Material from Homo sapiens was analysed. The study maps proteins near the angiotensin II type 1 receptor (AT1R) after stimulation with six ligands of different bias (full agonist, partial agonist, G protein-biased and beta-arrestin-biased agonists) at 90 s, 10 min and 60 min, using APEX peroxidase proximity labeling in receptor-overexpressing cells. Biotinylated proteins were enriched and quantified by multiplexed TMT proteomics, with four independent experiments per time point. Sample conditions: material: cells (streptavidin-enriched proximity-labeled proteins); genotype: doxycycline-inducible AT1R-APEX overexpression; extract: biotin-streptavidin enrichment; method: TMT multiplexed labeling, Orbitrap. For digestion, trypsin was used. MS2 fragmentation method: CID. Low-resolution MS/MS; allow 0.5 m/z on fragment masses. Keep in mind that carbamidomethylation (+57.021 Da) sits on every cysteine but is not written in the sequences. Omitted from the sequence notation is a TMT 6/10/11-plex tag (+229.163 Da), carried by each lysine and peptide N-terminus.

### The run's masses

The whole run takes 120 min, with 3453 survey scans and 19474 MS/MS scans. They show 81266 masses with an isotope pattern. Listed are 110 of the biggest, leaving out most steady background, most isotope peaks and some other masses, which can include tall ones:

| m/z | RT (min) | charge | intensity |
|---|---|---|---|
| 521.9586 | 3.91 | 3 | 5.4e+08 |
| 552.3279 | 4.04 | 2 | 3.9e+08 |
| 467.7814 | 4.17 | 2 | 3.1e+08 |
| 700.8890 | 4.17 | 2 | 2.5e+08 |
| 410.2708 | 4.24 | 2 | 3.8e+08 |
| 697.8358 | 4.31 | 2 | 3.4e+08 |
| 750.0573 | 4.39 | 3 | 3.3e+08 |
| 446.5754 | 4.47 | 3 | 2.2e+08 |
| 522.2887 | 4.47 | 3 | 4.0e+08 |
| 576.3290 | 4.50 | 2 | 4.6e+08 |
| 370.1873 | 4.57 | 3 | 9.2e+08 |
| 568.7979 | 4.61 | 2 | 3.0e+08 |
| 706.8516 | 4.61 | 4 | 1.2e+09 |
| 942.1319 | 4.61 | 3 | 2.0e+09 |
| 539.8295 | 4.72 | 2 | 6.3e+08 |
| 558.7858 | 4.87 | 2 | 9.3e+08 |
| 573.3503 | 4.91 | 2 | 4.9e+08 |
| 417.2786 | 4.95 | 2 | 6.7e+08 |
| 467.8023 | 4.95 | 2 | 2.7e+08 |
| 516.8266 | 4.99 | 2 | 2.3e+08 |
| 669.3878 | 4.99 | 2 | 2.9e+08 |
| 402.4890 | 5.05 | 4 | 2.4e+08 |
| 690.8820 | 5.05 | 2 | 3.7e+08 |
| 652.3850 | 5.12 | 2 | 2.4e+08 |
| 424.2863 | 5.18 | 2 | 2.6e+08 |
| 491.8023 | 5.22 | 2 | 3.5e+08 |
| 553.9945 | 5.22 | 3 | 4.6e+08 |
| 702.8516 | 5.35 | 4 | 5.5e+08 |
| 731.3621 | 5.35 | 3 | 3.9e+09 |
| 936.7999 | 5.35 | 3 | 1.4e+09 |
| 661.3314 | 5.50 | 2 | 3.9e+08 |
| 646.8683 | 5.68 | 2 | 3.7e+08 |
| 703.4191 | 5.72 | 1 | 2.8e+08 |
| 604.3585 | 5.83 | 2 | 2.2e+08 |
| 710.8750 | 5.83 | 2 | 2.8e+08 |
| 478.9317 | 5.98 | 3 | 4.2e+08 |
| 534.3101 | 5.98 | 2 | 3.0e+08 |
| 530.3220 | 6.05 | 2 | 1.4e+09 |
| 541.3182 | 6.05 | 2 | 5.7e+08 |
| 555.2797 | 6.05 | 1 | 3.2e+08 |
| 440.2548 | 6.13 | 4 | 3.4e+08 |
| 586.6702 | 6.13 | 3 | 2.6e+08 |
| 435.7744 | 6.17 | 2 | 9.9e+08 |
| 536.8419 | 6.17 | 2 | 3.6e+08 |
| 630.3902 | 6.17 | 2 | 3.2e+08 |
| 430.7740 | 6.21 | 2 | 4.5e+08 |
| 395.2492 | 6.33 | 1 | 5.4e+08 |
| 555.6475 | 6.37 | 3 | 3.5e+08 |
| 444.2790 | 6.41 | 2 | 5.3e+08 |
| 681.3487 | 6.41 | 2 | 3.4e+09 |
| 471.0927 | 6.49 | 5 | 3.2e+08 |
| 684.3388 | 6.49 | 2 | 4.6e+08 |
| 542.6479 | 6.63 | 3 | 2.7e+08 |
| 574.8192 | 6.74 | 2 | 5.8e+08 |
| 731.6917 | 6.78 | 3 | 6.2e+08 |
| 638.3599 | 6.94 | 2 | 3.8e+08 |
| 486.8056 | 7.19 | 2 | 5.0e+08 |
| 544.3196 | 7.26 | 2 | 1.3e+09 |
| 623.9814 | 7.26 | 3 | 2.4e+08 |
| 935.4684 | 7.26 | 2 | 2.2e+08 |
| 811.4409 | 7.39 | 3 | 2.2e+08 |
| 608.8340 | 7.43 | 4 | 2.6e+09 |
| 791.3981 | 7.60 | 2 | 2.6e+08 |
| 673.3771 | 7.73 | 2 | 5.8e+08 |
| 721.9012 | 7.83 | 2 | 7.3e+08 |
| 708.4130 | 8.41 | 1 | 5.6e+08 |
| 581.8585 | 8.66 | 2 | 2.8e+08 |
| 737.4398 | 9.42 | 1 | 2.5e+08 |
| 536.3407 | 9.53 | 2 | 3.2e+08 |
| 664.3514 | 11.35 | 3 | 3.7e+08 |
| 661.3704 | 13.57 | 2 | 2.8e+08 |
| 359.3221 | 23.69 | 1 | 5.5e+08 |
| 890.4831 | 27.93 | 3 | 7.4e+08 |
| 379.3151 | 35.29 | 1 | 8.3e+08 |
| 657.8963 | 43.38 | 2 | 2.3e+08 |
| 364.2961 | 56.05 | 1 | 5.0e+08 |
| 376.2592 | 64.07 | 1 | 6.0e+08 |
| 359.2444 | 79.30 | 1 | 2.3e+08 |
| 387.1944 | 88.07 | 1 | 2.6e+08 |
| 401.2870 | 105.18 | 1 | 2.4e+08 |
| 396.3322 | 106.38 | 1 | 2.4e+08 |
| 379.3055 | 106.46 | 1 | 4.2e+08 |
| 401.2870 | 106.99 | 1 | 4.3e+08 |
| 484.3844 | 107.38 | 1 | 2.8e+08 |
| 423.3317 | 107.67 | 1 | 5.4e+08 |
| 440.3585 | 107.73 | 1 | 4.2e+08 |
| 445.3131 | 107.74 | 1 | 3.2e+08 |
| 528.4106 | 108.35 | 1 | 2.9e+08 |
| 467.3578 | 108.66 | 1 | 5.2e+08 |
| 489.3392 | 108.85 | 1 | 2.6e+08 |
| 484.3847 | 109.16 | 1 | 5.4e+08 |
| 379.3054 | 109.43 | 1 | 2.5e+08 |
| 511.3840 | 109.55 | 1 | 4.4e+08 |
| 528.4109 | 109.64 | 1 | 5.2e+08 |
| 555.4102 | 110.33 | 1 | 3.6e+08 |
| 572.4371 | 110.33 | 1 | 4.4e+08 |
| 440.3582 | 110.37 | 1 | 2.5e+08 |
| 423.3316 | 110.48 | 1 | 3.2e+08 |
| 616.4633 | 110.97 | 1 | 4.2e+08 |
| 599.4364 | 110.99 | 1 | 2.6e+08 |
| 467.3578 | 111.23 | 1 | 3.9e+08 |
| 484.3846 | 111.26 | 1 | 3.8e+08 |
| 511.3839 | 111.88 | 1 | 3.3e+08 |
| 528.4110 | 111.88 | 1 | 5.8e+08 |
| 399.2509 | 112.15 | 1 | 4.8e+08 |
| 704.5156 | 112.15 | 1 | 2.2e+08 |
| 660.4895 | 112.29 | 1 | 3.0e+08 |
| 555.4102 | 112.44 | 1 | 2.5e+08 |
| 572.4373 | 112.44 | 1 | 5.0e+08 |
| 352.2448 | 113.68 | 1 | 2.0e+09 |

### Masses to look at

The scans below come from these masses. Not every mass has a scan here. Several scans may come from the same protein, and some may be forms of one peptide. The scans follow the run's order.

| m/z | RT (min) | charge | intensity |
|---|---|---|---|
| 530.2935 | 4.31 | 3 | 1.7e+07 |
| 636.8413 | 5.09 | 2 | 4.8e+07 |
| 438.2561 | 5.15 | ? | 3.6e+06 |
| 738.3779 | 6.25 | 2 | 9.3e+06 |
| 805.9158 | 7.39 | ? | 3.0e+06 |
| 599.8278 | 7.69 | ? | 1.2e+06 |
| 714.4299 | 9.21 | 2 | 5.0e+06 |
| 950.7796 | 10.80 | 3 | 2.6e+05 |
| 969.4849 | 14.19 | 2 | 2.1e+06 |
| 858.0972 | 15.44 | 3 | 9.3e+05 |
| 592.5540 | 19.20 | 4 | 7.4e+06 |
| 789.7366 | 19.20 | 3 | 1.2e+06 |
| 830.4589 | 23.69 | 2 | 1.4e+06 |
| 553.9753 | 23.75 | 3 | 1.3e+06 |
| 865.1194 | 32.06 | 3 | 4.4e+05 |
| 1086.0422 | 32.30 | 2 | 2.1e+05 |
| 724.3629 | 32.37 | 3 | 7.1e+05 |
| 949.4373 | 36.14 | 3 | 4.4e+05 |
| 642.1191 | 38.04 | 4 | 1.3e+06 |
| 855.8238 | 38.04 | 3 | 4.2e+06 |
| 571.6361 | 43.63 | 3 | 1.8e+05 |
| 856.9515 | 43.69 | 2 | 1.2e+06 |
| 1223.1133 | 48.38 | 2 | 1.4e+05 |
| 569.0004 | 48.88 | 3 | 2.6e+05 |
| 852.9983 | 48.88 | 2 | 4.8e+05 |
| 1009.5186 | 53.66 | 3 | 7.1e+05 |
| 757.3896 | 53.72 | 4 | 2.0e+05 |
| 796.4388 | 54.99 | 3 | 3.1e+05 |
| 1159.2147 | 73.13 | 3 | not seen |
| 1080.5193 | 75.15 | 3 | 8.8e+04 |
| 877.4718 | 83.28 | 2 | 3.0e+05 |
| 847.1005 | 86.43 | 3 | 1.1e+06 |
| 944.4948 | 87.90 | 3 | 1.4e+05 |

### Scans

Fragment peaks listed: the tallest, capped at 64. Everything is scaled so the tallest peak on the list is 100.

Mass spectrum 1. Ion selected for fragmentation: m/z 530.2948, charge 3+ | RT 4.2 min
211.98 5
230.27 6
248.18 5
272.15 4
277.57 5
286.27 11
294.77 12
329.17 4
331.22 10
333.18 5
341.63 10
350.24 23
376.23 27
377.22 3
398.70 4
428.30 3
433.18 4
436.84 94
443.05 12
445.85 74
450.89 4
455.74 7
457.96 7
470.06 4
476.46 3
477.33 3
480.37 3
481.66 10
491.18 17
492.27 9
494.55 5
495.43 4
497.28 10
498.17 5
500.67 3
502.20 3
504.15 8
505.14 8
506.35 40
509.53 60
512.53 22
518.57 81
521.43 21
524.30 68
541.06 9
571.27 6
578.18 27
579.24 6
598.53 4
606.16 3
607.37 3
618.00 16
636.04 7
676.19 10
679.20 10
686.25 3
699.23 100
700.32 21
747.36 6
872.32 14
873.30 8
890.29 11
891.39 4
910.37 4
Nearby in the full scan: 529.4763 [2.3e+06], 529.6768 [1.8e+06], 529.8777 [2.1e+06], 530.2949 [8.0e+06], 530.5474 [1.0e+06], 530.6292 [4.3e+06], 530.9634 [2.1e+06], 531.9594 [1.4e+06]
Top candidate: VNQQPNTSDK
Confidence in the match: almost certain
Annotation: 376.23: y1 +K, 491.18: y2 +D, 578.18: y3 +S, 679.20: y4 +T, 890.29: y6 +PN, 445.85: y6++, 509.53: y7++ +Q, 329.17: b1 +V, 443.05: b2 +N, 571.27: b3 +Q, 286.27: b3++, 699.23: b4 +Q, 350.24: b4++, 398.70: b5++ +P, 910.37: b6 +N, 455.74: b6++, 506.35: b7++ +T, 872.32: y6-H2O, 436.84: y6-H2O++, 497.28: b7-H2O++, 524.30: p-H2O+++, 377.22: y1 13C, 579.24: y3 13C, 700.32: b4 13C, 891.39: y6 13C

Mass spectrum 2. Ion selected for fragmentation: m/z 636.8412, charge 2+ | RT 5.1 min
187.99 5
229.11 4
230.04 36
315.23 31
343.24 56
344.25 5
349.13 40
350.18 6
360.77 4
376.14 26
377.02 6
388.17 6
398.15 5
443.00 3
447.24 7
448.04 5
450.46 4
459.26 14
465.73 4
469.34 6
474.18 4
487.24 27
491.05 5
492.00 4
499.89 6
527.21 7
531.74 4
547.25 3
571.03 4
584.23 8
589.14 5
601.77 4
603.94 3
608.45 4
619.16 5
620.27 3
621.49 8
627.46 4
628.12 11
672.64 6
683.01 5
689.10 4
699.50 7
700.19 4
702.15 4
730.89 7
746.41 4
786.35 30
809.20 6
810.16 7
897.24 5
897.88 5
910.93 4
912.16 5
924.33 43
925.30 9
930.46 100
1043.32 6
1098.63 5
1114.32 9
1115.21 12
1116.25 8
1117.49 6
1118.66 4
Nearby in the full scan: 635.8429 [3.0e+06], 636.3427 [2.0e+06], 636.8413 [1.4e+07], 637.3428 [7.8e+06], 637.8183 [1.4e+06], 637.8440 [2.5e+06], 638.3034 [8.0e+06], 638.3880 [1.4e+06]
Top candidate: LPSGPQDSSR
Confidence in the match: almost certain
Annotation: 349.13: y3 +SSR, 689.10: y6 +PQD, 746.41: y7 +G, 930.46: y9 +PS, 343.24: b1 +L, 527.21: b3 +PS, 584.23: b4 +G, 924.33: b7 +PQD, 1098.63: b9 +SS, 315.23: a1, 350.18: y3 13C, 925.30: b7 13C

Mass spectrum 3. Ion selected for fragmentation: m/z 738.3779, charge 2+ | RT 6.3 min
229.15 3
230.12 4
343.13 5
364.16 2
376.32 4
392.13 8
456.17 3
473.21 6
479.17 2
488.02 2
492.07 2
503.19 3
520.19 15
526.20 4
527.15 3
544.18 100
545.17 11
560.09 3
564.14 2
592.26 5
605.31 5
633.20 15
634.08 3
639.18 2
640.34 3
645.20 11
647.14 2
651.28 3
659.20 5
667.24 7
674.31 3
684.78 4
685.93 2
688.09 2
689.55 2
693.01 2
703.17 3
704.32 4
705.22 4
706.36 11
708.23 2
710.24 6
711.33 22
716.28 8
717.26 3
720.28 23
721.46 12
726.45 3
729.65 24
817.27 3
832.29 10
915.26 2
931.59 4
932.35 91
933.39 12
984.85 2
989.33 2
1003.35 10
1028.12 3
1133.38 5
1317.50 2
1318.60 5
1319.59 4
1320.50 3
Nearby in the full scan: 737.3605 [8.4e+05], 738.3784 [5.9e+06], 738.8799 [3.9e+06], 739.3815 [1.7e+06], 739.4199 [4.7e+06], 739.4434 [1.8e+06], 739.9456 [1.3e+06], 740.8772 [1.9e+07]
Top candidate: ICNSLDAPNSR
Confidence in the match: almost certain
Annotation: 473.21: y4, 544.18: y5 +A, 659.20: y6 +D, 1133.38: y10, 343.13: b1 +I, 503.19: b2 +C, 704.32: b4 +NS, 817.27: b5 +L, 932.35: b6 +D, 1003.35: b7 +A, 456.17: y4-NH3, 526.20: y5-H2O, 915.26: b6-NH3, 545.17: y5 13C, 933.39: b6 13C

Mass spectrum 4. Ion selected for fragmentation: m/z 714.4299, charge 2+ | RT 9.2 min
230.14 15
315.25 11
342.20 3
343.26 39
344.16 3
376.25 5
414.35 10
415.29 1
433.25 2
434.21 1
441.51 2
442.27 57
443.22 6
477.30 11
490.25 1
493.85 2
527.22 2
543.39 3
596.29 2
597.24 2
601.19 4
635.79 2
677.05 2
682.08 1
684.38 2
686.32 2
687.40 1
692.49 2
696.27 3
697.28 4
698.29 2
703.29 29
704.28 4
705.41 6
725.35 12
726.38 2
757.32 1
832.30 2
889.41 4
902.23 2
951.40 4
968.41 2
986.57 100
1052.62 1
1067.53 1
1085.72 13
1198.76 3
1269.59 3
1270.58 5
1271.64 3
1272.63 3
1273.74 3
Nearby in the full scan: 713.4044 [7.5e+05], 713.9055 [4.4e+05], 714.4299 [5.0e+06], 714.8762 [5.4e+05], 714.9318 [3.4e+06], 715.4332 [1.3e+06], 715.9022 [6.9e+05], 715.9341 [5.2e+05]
Top candidate: LVPGEPETK
Confidence in the match: almost certain
Annotation: 376.25: y1 +K, 477.30: y2 +T, 703.29: y4 +PE, 889.41: y6 +GE, 986.57: y7 +P, 493.85: y7++, 1085.72: y8 +V, 543.39: y8++, 343.26: b1 +L, 442.27: b2 +V, 725.35: b5 +PGE, 951.40: b7 +PE, 1052.62: b8 +T, 1067.53: y8-H2O, 315.25: a1, 414.35: a2, 705.41: p-H2O++, 443.22: b2 13C, 704.28: y4 13C, 726.38: b5 13C

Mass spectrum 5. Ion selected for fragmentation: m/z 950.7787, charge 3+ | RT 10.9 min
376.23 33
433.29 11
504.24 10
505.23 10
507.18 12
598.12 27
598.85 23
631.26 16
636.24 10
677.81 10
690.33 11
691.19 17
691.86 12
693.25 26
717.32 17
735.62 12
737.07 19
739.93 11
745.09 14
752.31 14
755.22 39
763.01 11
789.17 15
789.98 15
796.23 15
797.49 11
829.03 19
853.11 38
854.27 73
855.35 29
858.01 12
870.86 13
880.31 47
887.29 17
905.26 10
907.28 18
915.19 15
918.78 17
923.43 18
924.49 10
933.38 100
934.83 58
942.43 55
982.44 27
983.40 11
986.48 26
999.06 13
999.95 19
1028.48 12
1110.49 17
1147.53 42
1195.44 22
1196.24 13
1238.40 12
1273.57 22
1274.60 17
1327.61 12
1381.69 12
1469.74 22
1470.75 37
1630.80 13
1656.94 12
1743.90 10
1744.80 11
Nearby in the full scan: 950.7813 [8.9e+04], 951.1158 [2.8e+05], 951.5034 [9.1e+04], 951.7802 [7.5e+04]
Top candidate: TQSGNHPEDWPVYQEGCMEK
Confidence in the match: almost certain
Annotation: 376.23: y1 +K, 505.23: y2 +E, 636.24: y3 +M, 796.23: y4 +C, 982.44: y6 +EG, 1110.49: y7 +Q, 1273.57: y8 +Y, 1469.74: y10 +PV, 735.62: y10++, 999.06: y14++, 717.32: b5, 854.27: b6 +H, 1195.44: b9 +PED, 1381.69: b10 +W, 691.19: b10++, 739.93: b11++ +P, 870.86: b13++ +VY, 934.83: b14++ +Q, 999.95: b15++ +E, 1238.40: b19++, 933.38: b7-H2O, 923.43: a7, 855.35: b6 13C, 983.40: y6 13C, 1274.60: y8 13C

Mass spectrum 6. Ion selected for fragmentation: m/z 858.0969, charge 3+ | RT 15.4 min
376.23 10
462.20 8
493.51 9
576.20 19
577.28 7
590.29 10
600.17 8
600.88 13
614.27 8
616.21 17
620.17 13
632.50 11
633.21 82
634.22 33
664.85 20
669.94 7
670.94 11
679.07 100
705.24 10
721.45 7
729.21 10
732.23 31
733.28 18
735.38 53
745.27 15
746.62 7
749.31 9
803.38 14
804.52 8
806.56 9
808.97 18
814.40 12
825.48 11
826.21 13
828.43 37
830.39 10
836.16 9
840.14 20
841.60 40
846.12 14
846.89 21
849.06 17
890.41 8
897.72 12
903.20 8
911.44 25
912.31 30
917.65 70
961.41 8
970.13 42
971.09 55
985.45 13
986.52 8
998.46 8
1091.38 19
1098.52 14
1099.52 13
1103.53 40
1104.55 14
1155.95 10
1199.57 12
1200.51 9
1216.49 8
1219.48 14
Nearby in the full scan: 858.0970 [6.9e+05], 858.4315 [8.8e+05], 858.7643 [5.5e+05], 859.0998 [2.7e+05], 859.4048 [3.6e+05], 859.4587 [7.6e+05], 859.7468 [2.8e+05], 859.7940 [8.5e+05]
Top candidate: TCEEPASSGAHIWPDDITK
Confidence in the match: almost certain
Annotation: 376.23: y1 +K, 590.29: y3 +IT, 705.24: y4 +D, 917.65: y6 +PD, 1103.53: y7 +W, 1216.49: y8 +I, 912.31: y15++, 620.17: b3 +TCE, 749.31: b4 +E, 1091.38: b8, 1219.48: b10 +GA, 679.07: b11++ +H, 735.38: b12++ +I, 803.38: y5-NH3, 1199.57: y8-NH3, 669.94: b11-H2O++, 828.43: y13++ or b13++, 804.52: y5-NH3 13C, 1104.55: y7 13C, 1200.51: y8-NH3 13C

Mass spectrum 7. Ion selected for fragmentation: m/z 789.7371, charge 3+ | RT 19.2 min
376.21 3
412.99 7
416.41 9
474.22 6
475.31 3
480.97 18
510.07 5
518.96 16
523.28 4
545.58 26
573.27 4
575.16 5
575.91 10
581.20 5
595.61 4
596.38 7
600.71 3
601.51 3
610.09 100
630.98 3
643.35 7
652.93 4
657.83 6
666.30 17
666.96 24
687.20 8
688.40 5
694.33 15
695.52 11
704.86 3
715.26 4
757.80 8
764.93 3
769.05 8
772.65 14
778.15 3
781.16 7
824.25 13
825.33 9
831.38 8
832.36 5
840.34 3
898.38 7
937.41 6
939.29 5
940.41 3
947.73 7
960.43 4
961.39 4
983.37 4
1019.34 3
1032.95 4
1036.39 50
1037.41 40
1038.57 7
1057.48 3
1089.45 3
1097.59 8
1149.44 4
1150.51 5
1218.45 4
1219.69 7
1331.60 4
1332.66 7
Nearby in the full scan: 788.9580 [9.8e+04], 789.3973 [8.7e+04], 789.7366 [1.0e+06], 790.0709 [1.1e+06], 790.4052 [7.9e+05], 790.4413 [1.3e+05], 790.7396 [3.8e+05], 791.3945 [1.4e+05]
Top candidate: FGFLHEEELPDHNVAVER
Confidence in the match: almost certain
Annotation: 474.22: y4, 573.27: y5 +V, 687.20: y6 +N, 824.25: y7 +H, 939.29: y8 +D, 1036.39: y9 +P, 518.96: y9++, 1149.44: y10 +L, 575.16: y10++, 769.05: y13++ +EEE, 581.20: b3 +FGF, 694.33: b4 +L, 831.38: b5 +H, 416.41: b5++, 960.43: b6 +E, 480.97: b6++, 1089.45: b7 +E, 545.58: b7++, 1218.45: b8 +E, 610.09: b8++, 1331.60: b9 +L, 772.65: b11++ +PD, 1019.34: y9-NH3, 666.30: b9++ or a4, 825.33: y7 13C, 832.36: b5 13C, 940.41: y8 13C, 1037.41: y9 13C

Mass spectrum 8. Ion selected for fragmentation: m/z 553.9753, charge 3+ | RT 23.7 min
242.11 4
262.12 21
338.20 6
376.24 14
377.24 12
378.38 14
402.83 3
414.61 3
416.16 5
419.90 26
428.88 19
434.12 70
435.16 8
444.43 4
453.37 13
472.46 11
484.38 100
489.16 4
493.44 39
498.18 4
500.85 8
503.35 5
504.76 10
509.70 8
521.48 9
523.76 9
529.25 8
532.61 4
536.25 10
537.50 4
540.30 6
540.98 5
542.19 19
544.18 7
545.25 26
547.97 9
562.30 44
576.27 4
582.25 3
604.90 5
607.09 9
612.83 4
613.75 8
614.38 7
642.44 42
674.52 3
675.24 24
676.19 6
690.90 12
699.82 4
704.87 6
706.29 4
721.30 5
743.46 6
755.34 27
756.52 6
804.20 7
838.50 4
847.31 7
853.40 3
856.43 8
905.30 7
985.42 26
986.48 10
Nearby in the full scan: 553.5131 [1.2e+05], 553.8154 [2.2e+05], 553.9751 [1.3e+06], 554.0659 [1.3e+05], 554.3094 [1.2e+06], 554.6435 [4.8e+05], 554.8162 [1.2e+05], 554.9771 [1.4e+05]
Top candidate: GEILLTELQGDSR
Confidence in the match: almost certain
Annotation: 262.12: y2 +SR, 434.12: y4 +GD, 562.30: y5 +Q, 675.24: y6 +L, 338.20: y6++, 804.20: y7 +E, 402.83: y7++, 905.30: y8 +T, 453.37: y8++, 509.70: y9++ +L, 529.25: b3 +GEI, 755.34: b5 +LL, 378.38: b5++, 856.43: b6 +T, 428.88: b6++, 985.42: b7 +E, 493.44: b7++, 699.82: b11++, 743.46: b12++ +S, 544.18: y5-H2O, 545.25: y5-NH3, 500.85: y9-H2O++, 838.50: b6-H2O, 419.90: b6-H2O++, 484.38: b7-H2O++, 690.90: b11-H2O++, 642.44: b4 or b10++, 547.97: p-H2O+++, 435.16: y4 13C, 676.19: y6 13C, 756.52: b5 13C, 986.48: b7 13C

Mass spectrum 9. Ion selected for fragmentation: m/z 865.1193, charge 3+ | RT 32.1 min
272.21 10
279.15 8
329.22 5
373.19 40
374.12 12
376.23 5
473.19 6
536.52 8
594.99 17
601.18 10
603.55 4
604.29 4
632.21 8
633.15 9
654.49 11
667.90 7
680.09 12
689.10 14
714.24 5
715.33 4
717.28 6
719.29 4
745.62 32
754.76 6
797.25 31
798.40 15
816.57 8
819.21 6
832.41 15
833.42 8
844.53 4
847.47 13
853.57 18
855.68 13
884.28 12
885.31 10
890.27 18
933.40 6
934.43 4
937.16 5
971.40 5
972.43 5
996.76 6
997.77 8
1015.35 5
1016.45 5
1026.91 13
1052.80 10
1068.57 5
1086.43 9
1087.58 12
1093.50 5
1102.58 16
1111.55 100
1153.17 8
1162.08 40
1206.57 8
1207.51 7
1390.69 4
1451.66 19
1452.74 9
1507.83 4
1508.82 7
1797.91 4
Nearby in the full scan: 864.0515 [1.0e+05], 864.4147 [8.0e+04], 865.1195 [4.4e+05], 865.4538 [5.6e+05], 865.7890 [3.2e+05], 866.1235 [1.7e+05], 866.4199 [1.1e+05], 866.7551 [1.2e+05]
Top candidate: SSEVSLTSSVTSLDSSPVDLTPR
Confidence in the match: almost certain
Annotation: 272.21: y2 +PR, 373.19: y3 +T, 601.18: y5 +DL, 797.25: y7 +PV, 884.28: y8 +S, 971.40: y9 +S, 1086.43: y10 +D, 632.21: b4, 719.29: b5 +S, 832.41: b6 +L, 933.40: b7 +T, 1206.57: b10 +SSV, 654.49: b11++ +T, 1507.83: b13 +SL, 855.68: b15++ +DS, 1111.55: b20++, 1162.08: b21++ +T, 1068.57: y10-H2O, 689.10: b12-H2O++, 745.62: b13-H2O++, 376.23: a2, 890.27: b16-H2O++ or b16-NH3++, 374.12: y3 13C, 798.40: y7 13C, 833.42: b6 13C, 934.43: b7 13C, 1207.51: b10 13C

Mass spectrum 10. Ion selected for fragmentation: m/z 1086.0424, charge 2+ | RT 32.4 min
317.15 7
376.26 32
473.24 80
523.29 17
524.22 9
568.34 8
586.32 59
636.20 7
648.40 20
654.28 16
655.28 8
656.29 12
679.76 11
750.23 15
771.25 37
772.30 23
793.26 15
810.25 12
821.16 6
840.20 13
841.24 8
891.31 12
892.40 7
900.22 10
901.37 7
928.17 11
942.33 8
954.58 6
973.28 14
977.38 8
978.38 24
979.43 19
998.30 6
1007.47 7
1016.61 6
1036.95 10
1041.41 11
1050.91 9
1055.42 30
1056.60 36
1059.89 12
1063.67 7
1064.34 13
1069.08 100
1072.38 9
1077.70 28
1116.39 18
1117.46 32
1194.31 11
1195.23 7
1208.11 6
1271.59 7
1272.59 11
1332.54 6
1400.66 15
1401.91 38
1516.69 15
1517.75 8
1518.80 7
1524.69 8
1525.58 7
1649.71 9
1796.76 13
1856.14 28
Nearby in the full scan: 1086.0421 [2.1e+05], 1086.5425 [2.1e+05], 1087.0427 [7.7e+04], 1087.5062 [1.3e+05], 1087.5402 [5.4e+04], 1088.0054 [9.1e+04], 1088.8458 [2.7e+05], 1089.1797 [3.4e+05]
Top candidate: SPLEDETDNTWMFK
Confidence in the match: almost certain
Annotation: 376.26: y1 +K, 523.29: y2 +F, 654.28: y3 +M, 1055.42: y6 +NTW, 1271.59: y8 +TD, 1400.66: y9 +E, 928.17: y13++, 317.15: b1 +S, 656.29: b4 +PLE, 771.25: b5 +D, 900.22: b6 +E, 1116.39: b8 +TD, 1077.70: p-NH3++, 655.28: y3 13C, 772.30: b5 13C, 901.37: b6 13C

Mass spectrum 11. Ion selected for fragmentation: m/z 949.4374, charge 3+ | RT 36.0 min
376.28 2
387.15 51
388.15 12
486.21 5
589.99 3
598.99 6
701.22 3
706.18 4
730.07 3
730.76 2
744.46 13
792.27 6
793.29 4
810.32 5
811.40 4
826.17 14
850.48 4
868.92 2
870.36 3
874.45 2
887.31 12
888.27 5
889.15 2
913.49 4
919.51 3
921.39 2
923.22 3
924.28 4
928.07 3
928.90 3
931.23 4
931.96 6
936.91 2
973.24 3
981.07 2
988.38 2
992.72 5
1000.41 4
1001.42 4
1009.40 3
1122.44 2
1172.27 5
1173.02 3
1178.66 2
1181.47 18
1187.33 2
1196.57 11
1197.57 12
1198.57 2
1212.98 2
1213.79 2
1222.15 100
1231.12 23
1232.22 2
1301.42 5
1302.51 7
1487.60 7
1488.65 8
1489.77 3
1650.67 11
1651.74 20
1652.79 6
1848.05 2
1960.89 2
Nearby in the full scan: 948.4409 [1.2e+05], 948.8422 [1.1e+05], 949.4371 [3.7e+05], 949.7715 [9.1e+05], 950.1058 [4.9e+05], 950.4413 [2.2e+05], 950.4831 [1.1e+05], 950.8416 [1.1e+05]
Top candidate: CCGVTDYTDWYPVLGENTVPDR
Confidence in the match: highly likely
Annotation: 387.15: y3 +PDR, 486.21: y4 +V, 701.22: y6 +NT, 887.31: y8 +GE, 1196.57: y11 +PVL, 598.99: y11++, 706.18: b4, 1301.42: b9, 1487.60: b10 +W, 744.46: b10++, 1650.67: b11 +Y, 826.17: b11++, 874.45: b12++ +P, 1181.47: b18++, 870.36: y8-NH3, 388.15: y3 13C, 888.27: y8 13C, 1488.65: b10 13C

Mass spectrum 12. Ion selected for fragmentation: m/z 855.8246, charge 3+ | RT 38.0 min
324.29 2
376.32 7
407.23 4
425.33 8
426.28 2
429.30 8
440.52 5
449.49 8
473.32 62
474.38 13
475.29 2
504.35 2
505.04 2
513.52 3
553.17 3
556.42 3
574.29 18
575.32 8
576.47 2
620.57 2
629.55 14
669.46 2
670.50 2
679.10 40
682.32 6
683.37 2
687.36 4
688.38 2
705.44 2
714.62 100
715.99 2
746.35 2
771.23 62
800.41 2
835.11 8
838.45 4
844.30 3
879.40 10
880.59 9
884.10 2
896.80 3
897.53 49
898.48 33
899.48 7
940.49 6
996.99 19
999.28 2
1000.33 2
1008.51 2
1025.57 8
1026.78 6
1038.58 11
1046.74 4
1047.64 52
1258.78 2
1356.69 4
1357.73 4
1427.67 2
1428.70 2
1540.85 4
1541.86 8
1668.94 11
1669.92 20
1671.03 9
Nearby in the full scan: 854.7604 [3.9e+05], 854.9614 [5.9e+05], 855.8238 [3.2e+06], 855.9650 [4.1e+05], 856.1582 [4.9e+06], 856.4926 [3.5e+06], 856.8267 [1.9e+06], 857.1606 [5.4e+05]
Top candidate: AQPGVSETEEVALQPLLTPK
Confidence in the match: almost certain
Annotation: 376.32: y1 +K, 473.32: y2 +P, 574.29: y3 +T, 687.36: y4 +L, 897.53: y6 +PL, 449.49: y6++, 1025.57: y7 +Q, 513.52: y7++, 429.30: b2 +AQ, 682.32: b5 +PGV, 629.55: b10++, 1356.69: b11 +V, 679.10: b11++, 1427.67: b12 +A, 714.62: b12++, 1540.85: b13 +L, 771.23: b13++, 1668.94: b14 +Q, 996.99: b17++ +PLL, 556.42: y3-H2O, 879.40: y6-H2O, 474.38: y2 13C, 575.32: y3 13C, 683.37: b5 13C, 688.38: y4 13C

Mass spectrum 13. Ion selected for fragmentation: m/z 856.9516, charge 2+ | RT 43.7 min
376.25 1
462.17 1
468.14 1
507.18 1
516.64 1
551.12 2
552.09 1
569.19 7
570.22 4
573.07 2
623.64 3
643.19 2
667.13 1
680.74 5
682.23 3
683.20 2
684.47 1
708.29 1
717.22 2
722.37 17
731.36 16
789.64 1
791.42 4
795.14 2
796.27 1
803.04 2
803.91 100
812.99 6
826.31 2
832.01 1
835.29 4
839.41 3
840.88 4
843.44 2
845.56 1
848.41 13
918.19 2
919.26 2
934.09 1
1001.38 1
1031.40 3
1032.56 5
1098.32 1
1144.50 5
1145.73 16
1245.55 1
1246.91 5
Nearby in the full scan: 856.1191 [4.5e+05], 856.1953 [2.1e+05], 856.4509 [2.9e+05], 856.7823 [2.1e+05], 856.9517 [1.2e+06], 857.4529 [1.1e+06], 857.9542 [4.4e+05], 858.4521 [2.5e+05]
Top candidate: DPAYELLITGGTYA
Confidence in the match: highly likely
Annotation: 569.19: y6, 682.23: y7 +I, 1031.40: b7, 1144.50: b8 +I, 570.22: y6 13C

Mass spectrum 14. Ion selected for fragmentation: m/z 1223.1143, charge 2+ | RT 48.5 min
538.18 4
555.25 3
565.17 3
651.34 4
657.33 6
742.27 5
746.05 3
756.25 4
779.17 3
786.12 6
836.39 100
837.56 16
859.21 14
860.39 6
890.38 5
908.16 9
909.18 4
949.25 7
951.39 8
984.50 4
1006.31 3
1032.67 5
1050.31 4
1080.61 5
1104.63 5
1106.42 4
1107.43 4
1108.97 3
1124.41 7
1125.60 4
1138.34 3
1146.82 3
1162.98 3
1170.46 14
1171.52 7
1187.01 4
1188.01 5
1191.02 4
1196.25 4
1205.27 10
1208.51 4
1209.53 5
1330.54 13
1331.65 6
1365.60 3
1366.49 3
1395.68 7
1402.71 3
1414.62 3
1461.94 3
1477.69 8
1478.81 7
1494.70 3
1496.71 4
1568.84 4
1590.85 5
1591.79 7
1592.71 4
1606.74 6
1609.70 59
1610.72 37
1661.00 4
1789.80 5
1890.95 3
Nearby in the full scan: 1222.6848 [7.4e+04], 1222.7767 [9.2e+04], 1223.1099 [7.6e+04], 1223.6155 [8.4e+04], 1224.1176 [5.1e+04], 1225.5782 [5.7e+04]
Top candidate: SPNEEYTWEEDPLAGIIPR
Confidence in the match: almost certain
Annotation: 555.25: y5, 836.39: y8 +PLA, 951.39: y9 +D, 1080.61: y10 +E, 1209.53: y11 +E, 1395.68: y12 +W, 1496.71: y13 +T, 657.33: b4, 786.12: b5 +E, 949.25: b6 +Y, 1050.31: b7 +T, 1365.60: b9 +WE, 1494.70: b10 +E, 1609.70: b11 +D, 1890.95: b14 +PLA, 538.18: y5-NH3, 1477.69: b10-NH3, 1208.51: a8, 837.56: y8 13C, 1366.49: b9 13C, 1610.72: b11 13C

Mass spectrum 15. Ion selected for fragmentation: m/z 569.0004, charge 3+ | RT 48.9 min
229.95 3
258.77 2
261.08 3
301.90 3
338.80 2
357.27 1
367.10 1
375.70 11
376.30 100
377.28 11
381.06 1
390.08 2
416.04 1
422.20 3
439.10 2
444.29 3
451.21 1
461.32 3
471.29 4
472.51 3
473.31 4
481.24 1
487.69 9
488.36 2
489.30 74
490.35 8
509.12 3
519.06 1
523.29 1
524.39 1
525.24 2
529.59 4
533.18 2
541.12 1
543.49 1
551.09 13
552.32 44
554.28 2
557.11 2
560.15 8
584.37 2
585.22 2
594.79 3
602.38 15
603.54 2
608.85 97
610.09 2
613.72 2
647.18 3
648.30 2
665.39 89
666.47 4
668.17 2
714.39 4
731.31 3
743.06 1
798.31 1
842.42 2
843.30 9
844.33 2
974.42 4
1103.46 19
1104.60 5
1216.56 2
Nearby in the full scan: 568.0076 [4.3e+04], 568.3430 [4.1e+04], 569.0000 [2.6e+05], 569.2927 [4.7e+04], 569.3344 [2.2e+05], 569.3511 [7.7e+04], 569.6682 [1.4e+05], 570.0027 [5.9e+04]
Top candidate: ELLEEMEILK
Confidence in the match: almost certain
Annotation: 376.30: y1 +K, 489.30: y2 +L, 602.38: y3 +I, 301.90: y3++, 731.31: y4 +E, 843.30: b5, 422.20: b5++, 974.42: b6 +M, 1103.46: b7 +E, 552.32: b7++, 1216.56: b8 +I, 608.85: b8++, 665.39: b9++ +L, 471.29: y2-H2O, 444.29: a2, 377.28: y1 13C, 490.35: y2 13C, 603.54: y3 13C, 844.33: b5 13C, 1104.60: b7 13C

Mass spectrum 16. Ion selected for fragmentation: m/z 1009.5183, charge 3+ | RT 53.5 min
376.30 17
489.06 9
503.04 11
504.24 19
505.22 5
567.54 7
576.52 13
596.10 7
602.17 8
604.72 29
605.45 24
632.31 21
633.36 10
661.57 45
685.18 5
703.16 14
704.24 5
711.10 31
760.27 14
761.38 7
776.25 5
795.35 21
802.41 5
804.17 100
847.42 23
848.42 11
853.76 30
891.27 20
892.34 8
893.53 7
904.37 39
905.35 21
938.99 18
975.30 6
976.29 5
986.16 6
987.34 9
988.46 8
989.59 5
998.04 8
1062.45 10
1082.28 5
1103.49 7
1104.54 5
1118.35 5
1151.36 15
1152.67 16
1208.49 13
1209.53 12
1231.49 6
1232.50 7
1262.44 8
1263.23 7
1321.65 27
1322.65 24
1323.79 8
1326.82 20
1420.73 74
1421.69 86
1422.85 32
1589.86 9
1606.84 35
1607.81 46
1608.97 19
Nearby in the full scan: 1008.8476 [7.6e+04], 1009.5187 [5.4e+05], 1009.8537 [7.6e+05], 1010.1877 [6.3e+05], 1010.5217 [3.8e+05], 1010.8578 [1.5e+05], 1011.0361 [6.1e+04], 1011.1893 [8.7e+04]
Top candidate: SESNEDLFGLVPFDEITGSQQQK
Confidence in the match: almost certain
Annotation: 376.30: y1 +K, 504.24: y2 +Q, 632.31: y3 +Q, 760.27: y4 +Q, 847.42: y5 +S, 904.37: y6 +G, 1606.84: y12, 804.17: y12++, 853.76: y13++ +V, 938.99: y15++ +GL, 776.25: b5, 891.27: b6 +D, 1151.36: b8 +LF, 1208.49: b9 +G, 604.72: b9++, 1321.65: b10 +L, 661.57: b10++, 1420.73: b11 +V, 711.10: b11++, 1062.45: b17++, 795.35: y12-NH3++ or y12-H2O++, 987.34: b7-NH3 or y7-H2O, 633.36: y3 13C, 761.38: y4 13C, 848.42: y5 13C, 892.34: b6 13C, 905.35: y6 13C, 1209.53: b9 13C, 1322.65: b10 13C

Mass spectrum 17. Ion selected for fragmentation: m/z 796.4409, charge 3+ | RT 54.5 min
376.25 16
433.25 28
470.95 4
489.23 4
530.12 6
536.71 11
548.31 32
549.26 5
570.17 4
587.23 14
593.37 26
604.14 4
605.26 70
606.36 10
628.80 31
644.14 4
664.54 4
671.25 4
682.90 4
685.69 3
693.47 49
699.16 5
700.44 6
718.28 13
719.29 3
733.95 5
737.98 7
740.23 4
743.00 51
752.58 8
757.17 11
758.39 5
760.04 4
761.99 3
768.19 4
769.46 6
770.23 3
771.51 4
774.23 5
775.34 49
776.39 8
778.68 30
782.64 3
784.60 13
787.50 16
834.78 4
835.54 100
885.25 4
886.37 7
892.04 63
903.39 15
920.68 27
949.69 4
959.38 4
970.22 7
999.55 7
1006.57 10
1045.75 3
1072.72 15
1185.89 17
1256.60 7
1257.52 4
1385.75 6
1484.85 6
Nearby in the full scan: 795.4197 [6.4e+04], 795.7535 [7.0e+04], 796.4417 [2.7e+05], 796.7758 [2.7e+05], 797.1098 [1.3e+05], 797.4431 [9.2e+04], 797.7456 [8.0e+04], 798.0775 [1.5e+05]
Top candidate: LEETQELLAEVQGLGDGK
Confidence in the match: almost certain
Annotation: 376.25: y1 +K, 433.25: y2 +G, 548.31: y3 +D, 605.26: y4 +G, 718.28: y5 +L, 775.34: y6 +G, 903.39: y7 +Q, 959.38: b6, 1072.72: b7 +L, 536.71: b7++, 1256.60: b9 +LA, 628.80: b9++, 1385.75: b10 +E, 693.47: b10++, 1484.85: b11 +V, 743.00: b11++, 835.54: b13++ +QG, 892.04: b14++ +L, 920.68: b15++ +G, 1006.57: b17++ +DG, 587.23: y4-H2O, 700.44: y5-H2O, 886.37: y7-NH3, 733.95: b11-H2O++, 549.26: y3 13C, 606.36: y4 13C, 719.29: y5 13C, 776.39: y6 13C, 1257.52: b9 13C

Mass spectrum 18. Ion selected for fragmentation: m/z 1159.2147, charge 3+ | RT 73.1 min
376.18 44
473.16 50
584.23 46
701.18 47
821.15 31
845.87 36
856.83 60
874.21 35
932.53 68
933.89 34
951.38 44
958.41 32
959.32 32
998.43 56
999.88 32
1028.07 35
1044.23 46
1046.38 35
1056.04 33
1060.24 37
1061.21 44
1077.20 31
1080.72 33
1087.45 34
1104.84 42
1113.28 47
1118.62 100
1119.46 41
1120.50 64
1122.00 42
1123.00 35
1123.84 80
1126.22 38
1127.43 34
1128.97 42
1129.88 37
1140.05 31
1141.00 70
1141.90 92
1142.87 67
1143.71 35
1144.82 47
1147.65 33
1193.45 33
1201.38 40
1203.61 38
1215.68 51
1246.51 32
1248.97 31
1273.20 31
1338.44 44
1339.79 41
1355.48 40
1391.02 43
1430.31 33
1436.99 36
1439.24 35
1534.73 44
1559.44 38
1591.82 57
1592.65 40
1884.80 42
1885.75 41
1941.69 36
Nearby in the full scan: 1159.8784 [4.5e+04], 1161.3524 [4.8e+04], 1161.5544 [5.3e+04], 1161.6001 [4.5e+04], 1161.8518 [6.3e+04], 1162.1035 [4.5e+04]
Top candidate: AGQSTEEEMYNNETAGPAFEEFLDLLGQR
Confidence in the match: highly likely
Annotation: 473.16: y4, 701.18: y6 +DL, 1534.73: y13, 1591.82: y14 +G, 1061.21: y19++, 1559.44: y27++, 932.53: b7, 1355.48: b10 +EMY, 1884.80: b15, 1941.69: b16 +G, 1128.97: b19++ +PAF, 1193.45: b20++ +E, 1592.65: y14 13C, 1885.75: b15 13C

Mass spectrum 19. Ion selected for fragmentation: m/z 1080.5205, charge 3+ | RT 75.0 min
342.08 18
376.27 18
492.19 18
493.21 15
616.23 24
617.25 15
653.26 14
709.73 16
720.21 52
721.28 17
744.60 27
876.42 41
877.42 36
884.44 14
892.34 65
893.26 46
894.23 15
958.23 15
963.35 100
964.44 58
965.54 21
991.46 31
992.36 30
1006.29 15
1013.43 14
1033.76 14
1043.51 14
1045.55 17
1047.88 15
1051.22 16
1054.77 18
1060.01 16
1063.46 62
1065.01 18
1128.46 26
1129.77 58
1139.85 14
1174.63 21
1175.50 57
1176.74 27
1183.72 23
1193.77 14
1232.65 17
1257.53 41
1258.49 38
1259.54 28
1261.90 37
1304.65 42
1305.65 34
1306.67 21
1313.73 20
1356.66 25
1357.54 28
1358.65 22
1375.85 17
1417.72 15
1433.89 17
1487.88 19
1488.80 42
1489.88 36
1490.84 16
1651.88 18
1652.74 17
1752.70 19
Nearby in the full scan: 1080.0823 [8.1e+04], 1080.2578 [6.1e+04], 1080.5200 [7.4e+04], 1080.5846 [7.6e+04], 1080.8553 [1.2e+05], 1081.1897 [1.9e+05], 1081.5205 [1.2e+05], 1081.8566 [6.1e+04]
Top candidate: FDLDGDAPDEIATYMVEHDFILQAER
Confidence in the match: almost certain
Annotation: 616.23: y5, 876.42: y7 +FI, 991.46: y8 +D, 1128.46: y9 +H, 1257.53: y10 +E, 1356.66: y11 +V, 1174.63: y20++, 492.19: b2 +FD, 720.21: b4 +LD, 892.34: b6 +GD, 963.35: b7 +A, 1175.50: b9 +PD, 1304.65: b10 +E, 1417.72: b11 +I, 1752.70: b14 +ATY, 721.28: b4 13C, 893.26: b6 13C, 964.44: b7 13C, 1258.49: y10 13C, 1305.65: b10 13C

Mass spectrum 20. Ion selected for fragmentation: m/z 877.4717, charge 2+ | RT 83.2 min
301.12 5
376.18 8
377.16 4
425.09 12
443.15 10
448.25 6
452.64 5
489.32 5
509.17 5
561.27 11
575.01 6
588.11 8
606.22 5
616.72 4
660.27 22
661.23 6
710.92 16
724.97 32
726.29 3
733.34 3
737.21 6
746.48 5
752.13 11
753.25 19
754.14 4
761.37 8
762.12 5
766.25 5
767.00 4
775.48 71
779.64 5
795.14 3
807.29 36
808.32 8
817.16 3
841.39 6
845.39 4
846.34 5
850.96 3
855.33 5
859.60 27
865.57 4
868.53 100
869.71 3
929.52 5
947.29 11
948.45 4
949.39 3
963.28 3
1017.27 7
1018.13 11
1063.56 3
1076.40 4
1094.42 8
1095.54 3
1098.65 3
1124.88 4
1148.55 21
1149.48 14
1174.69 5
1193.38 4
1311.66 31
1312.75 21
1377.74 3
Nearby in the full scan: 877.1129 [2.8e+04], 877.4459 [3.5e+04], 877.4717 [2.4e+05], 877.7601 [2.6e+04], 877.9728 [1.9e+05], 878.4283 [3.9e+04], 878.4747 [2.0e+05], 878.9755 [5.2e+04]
Top candidate: FALVFPLMYHTW
Confidence in the match: almost certain
Annotation: 443.15: y3 +HTW, 606.22: y4 +Y, 737.21: y5 +M, 947.29: y7 +PL, 1094.42: y8 +F, 1193.38: y9 +V, 1377.74: y11 +AL, 448.25: b2 +FA, 561.27: b3 +L, 660.27: b4 +V, 807.29: b5 +F, 1148.55: b8 +PLM, 1311.66: b9 +Y, 724.97: b10++ +H, 775.48: b11++ +T, 425.09: y3-H2O, 1076.40: y8-H2O, 868.53: p-H2O++, 661.23: b4 13C, 808.32: b5 13C, 948.45: y7 13C, 1095.54: y8 13C, 1149.48: b8 13C, 1312.75: b9 13C

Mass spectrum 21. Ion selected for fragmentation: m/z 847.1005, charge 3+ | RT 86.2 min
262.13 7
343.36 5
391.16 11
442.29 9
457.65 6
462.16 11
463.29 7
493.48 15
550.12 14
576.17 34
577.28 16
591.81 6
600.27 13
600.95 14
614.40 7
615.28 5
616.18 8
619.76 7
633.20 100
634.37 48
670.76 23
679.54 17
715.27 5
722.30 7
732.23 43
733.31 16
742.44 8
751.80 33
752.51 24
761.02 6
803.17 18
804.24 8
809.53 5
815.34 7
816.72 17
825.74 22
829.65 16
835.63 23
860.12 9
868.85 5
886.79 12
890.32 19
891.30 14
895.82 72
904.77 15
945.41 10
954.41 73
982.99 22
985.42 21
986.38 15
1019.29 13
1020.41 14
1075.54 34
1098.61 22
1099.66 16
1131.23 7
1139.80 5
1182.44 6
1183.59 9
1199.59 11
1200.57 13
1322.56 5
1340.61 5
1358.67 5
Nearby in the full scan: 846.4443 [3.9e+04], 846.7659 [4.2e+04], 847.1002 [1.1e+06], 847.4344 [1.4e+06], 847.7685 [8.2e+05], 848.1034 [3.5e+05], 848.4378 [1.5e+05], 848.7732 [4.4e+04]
Top candidate: GMTLLM[+15.9949]M[+15.9949]GSADALPEEPSAK
Confidence in the match: about even
Next best: GM[+15.9949]TLLM[+15.9949]MGSADALPEEPSAK - less likely; GM[+15.9949]TLLMM[+15.9949]GSADALPEEPSAK - less likely
These differ only in where the modification sits.
Annotation for the leading candidate: 722.30: y12++, 954.41: y16++, 1183.59: b9, 825.74: b14++, 890.32: b15++ +E, 815.34: y14-H2O++

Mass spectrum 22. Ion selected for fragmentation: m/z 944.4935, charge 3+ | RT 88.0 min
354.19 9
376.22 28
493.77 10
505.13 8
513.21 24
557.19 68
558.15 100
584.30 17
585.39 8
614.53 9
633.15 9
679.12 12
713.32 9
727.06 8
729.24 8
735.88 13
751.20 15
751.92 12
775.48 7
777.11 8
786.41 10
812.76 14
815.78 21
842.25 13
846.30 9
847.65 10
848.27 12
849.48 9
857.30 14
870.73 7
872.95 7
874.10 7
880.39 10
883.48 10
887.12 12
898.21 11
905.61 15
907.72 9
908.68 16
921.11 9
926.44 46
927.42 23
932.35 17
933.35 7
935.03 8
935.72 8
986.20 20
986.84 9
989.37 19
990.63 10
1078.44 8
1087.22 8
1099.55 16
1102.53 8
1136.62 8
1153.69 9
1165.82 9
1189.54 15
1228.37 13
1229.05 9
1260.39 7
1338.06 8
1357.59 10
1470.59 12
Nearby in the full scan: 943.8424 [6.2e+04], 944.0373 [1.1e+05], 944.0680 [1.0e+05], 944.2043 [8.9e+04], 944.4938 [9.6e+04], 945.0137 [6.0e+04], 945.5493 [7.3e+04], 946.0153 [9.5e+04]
Top candidate: EQLEQELEELTASLFEEAHK
Confidence in the match: almost certain
Annotation: 376.22: y1 +K, 513.21: y2 +H, 584.30: y3 +A, 713.32: y4 +E, 842.25: y5 +E, 989.37: y6 +F, 1102.53: y7 +L, 1189.54: y8 +S, 1260.39: y9 +A, 729.24: b4, 857.30: b5 +Q, 1099.55: b7 +EL, 1357.59: b9 +EE, 1470.59: b10 +L, 735.88: b10++, 786.41: b11++ +T, 777.11: b11-H2O++, 812.76: b12-H2O++, 986.20: b6 or b15-H2O++, 1228.37: b8 or b19++, 585.39: y3 13C

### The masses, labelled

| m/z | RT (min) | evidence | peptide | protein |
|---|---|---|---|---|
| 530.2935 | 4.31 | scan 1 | VNQQPNTSDK | USP14 |
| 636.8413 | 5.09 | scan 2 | LPSGPQDSSR | USP6NL |
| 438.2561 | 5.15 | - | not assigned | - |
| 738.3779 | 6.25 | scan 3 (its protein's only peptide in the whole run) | ICNSLDAPNSR | UNC5B (rests on one peptide) |
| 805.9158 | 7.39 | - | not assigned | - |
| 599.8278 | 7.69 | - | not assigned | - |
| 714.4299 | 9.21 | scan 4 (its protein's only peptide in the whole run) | LVPGEPETK | SUSD5 (rests on one peptide) |
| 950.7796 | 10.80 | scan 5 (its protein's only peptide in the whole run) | TQSGNHPEDWPVYQEGCMEK | CD82 (rests on one peptide) |
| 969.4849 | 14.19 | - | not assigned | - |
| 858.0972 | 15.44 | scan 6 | TCEEPASSGAHIWPDDITK | RHBDF2 |
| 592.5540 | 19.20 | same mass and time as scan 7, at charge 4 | FGFLHEEELPDHNVAVER | USP6NL |
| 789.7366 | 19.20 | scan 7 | FGFLHEEELPDHNVAVER | USP6NL |
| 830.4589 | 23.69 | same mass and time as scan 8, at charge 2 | GEILLTELQGDSR | PKN2 |
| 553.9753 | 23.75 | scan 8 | GEILLTELQGDSR | PKN2 |
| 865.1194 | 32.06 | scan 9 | SSEVSLTSSVTSLDSSPVDLTPR | PRKAA1 |
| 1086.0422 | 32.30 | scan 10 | SPLEDETDNTWMFK | KIAA1671 |
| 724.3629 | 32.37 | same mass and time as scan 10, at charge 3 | SPLEDETDNTWMFK | KIAA1671 |
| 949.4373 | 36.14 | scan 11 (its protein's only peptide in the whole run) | CCGVTDYTDWYPVLGENTVPDR | TSPAN9 (rests on one peptide) |
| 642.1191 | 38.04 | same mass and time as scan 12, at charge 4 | AQPGVSETEEVALQPLLTPK | ZDHHC5 |
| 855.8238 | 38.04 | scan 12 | AQPGVSETEEVALQPLLTPK | ZDHHC5 |
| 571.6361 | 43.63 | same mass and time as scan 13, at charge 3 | DPAYELLITGGTYA | TSPAN3 |
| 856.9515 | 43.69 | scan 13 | DPAYELLITGGTYA | TSPAN3 |
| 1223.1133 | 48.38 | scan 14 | SPNEEYTWEEDPLAGIIPR | KIF11 |
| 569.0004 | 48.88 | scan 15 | ELLEEMEILK | CDC42BPB |
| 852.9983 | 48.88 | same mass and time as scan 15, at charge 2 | ELLEEMEILK | CDC42BPB |
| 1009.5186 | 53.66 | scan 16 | SESNEDLFGLVPFDEITGSQQQK | BMP2K |
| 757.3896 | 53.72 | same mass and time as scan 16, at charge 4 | SESNEDLFGLVPFDEITGSQQQK | BMP2K |
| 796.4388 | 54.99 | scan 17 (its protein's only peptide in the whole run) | LEETQELLAEVQGLGDGK | PLEKHO1 (rests on one peptide) |
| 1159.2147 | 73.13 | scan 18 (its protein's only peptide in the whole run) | AGQSTEEEMYNNETAGPAFEEFLDLLGQR | SIPA1L2 (rests on one peptide) |
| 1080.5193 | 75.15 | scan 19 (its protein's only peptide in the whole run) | FDLDGDAPDEIATYMVEHDFILQAER | WNK2 (rests on one peptide) |
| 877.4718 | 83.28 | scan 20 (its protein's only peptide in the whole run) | FALVFPLMYHTW | SDHC (rests on one peptide) |
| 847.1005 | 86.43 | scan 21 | GMTLLM[+15.9949]M[+15.9949]GSADALPEEPSAK (site uncertain) | USP14 |
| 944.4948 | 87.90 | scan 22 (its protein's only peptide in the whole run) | EQLEQELEELTASLFEEAHK | RAB3IL1 (rests on one peptide) |

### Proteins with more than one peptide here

- Scans 1 and 21: 2 peptides of Ubiquitin carboxyl-terminal hydrolase 14 (USP14, P54578). These scans cover residues 66-85 and 382-391 of its 494 residues.
- Scans 2 and 7: 2 peptides of USP6 N-terminal-like protein (USP6NL, Q92738). These scans cover residues 48-65 and 453-462 of its 828 residues.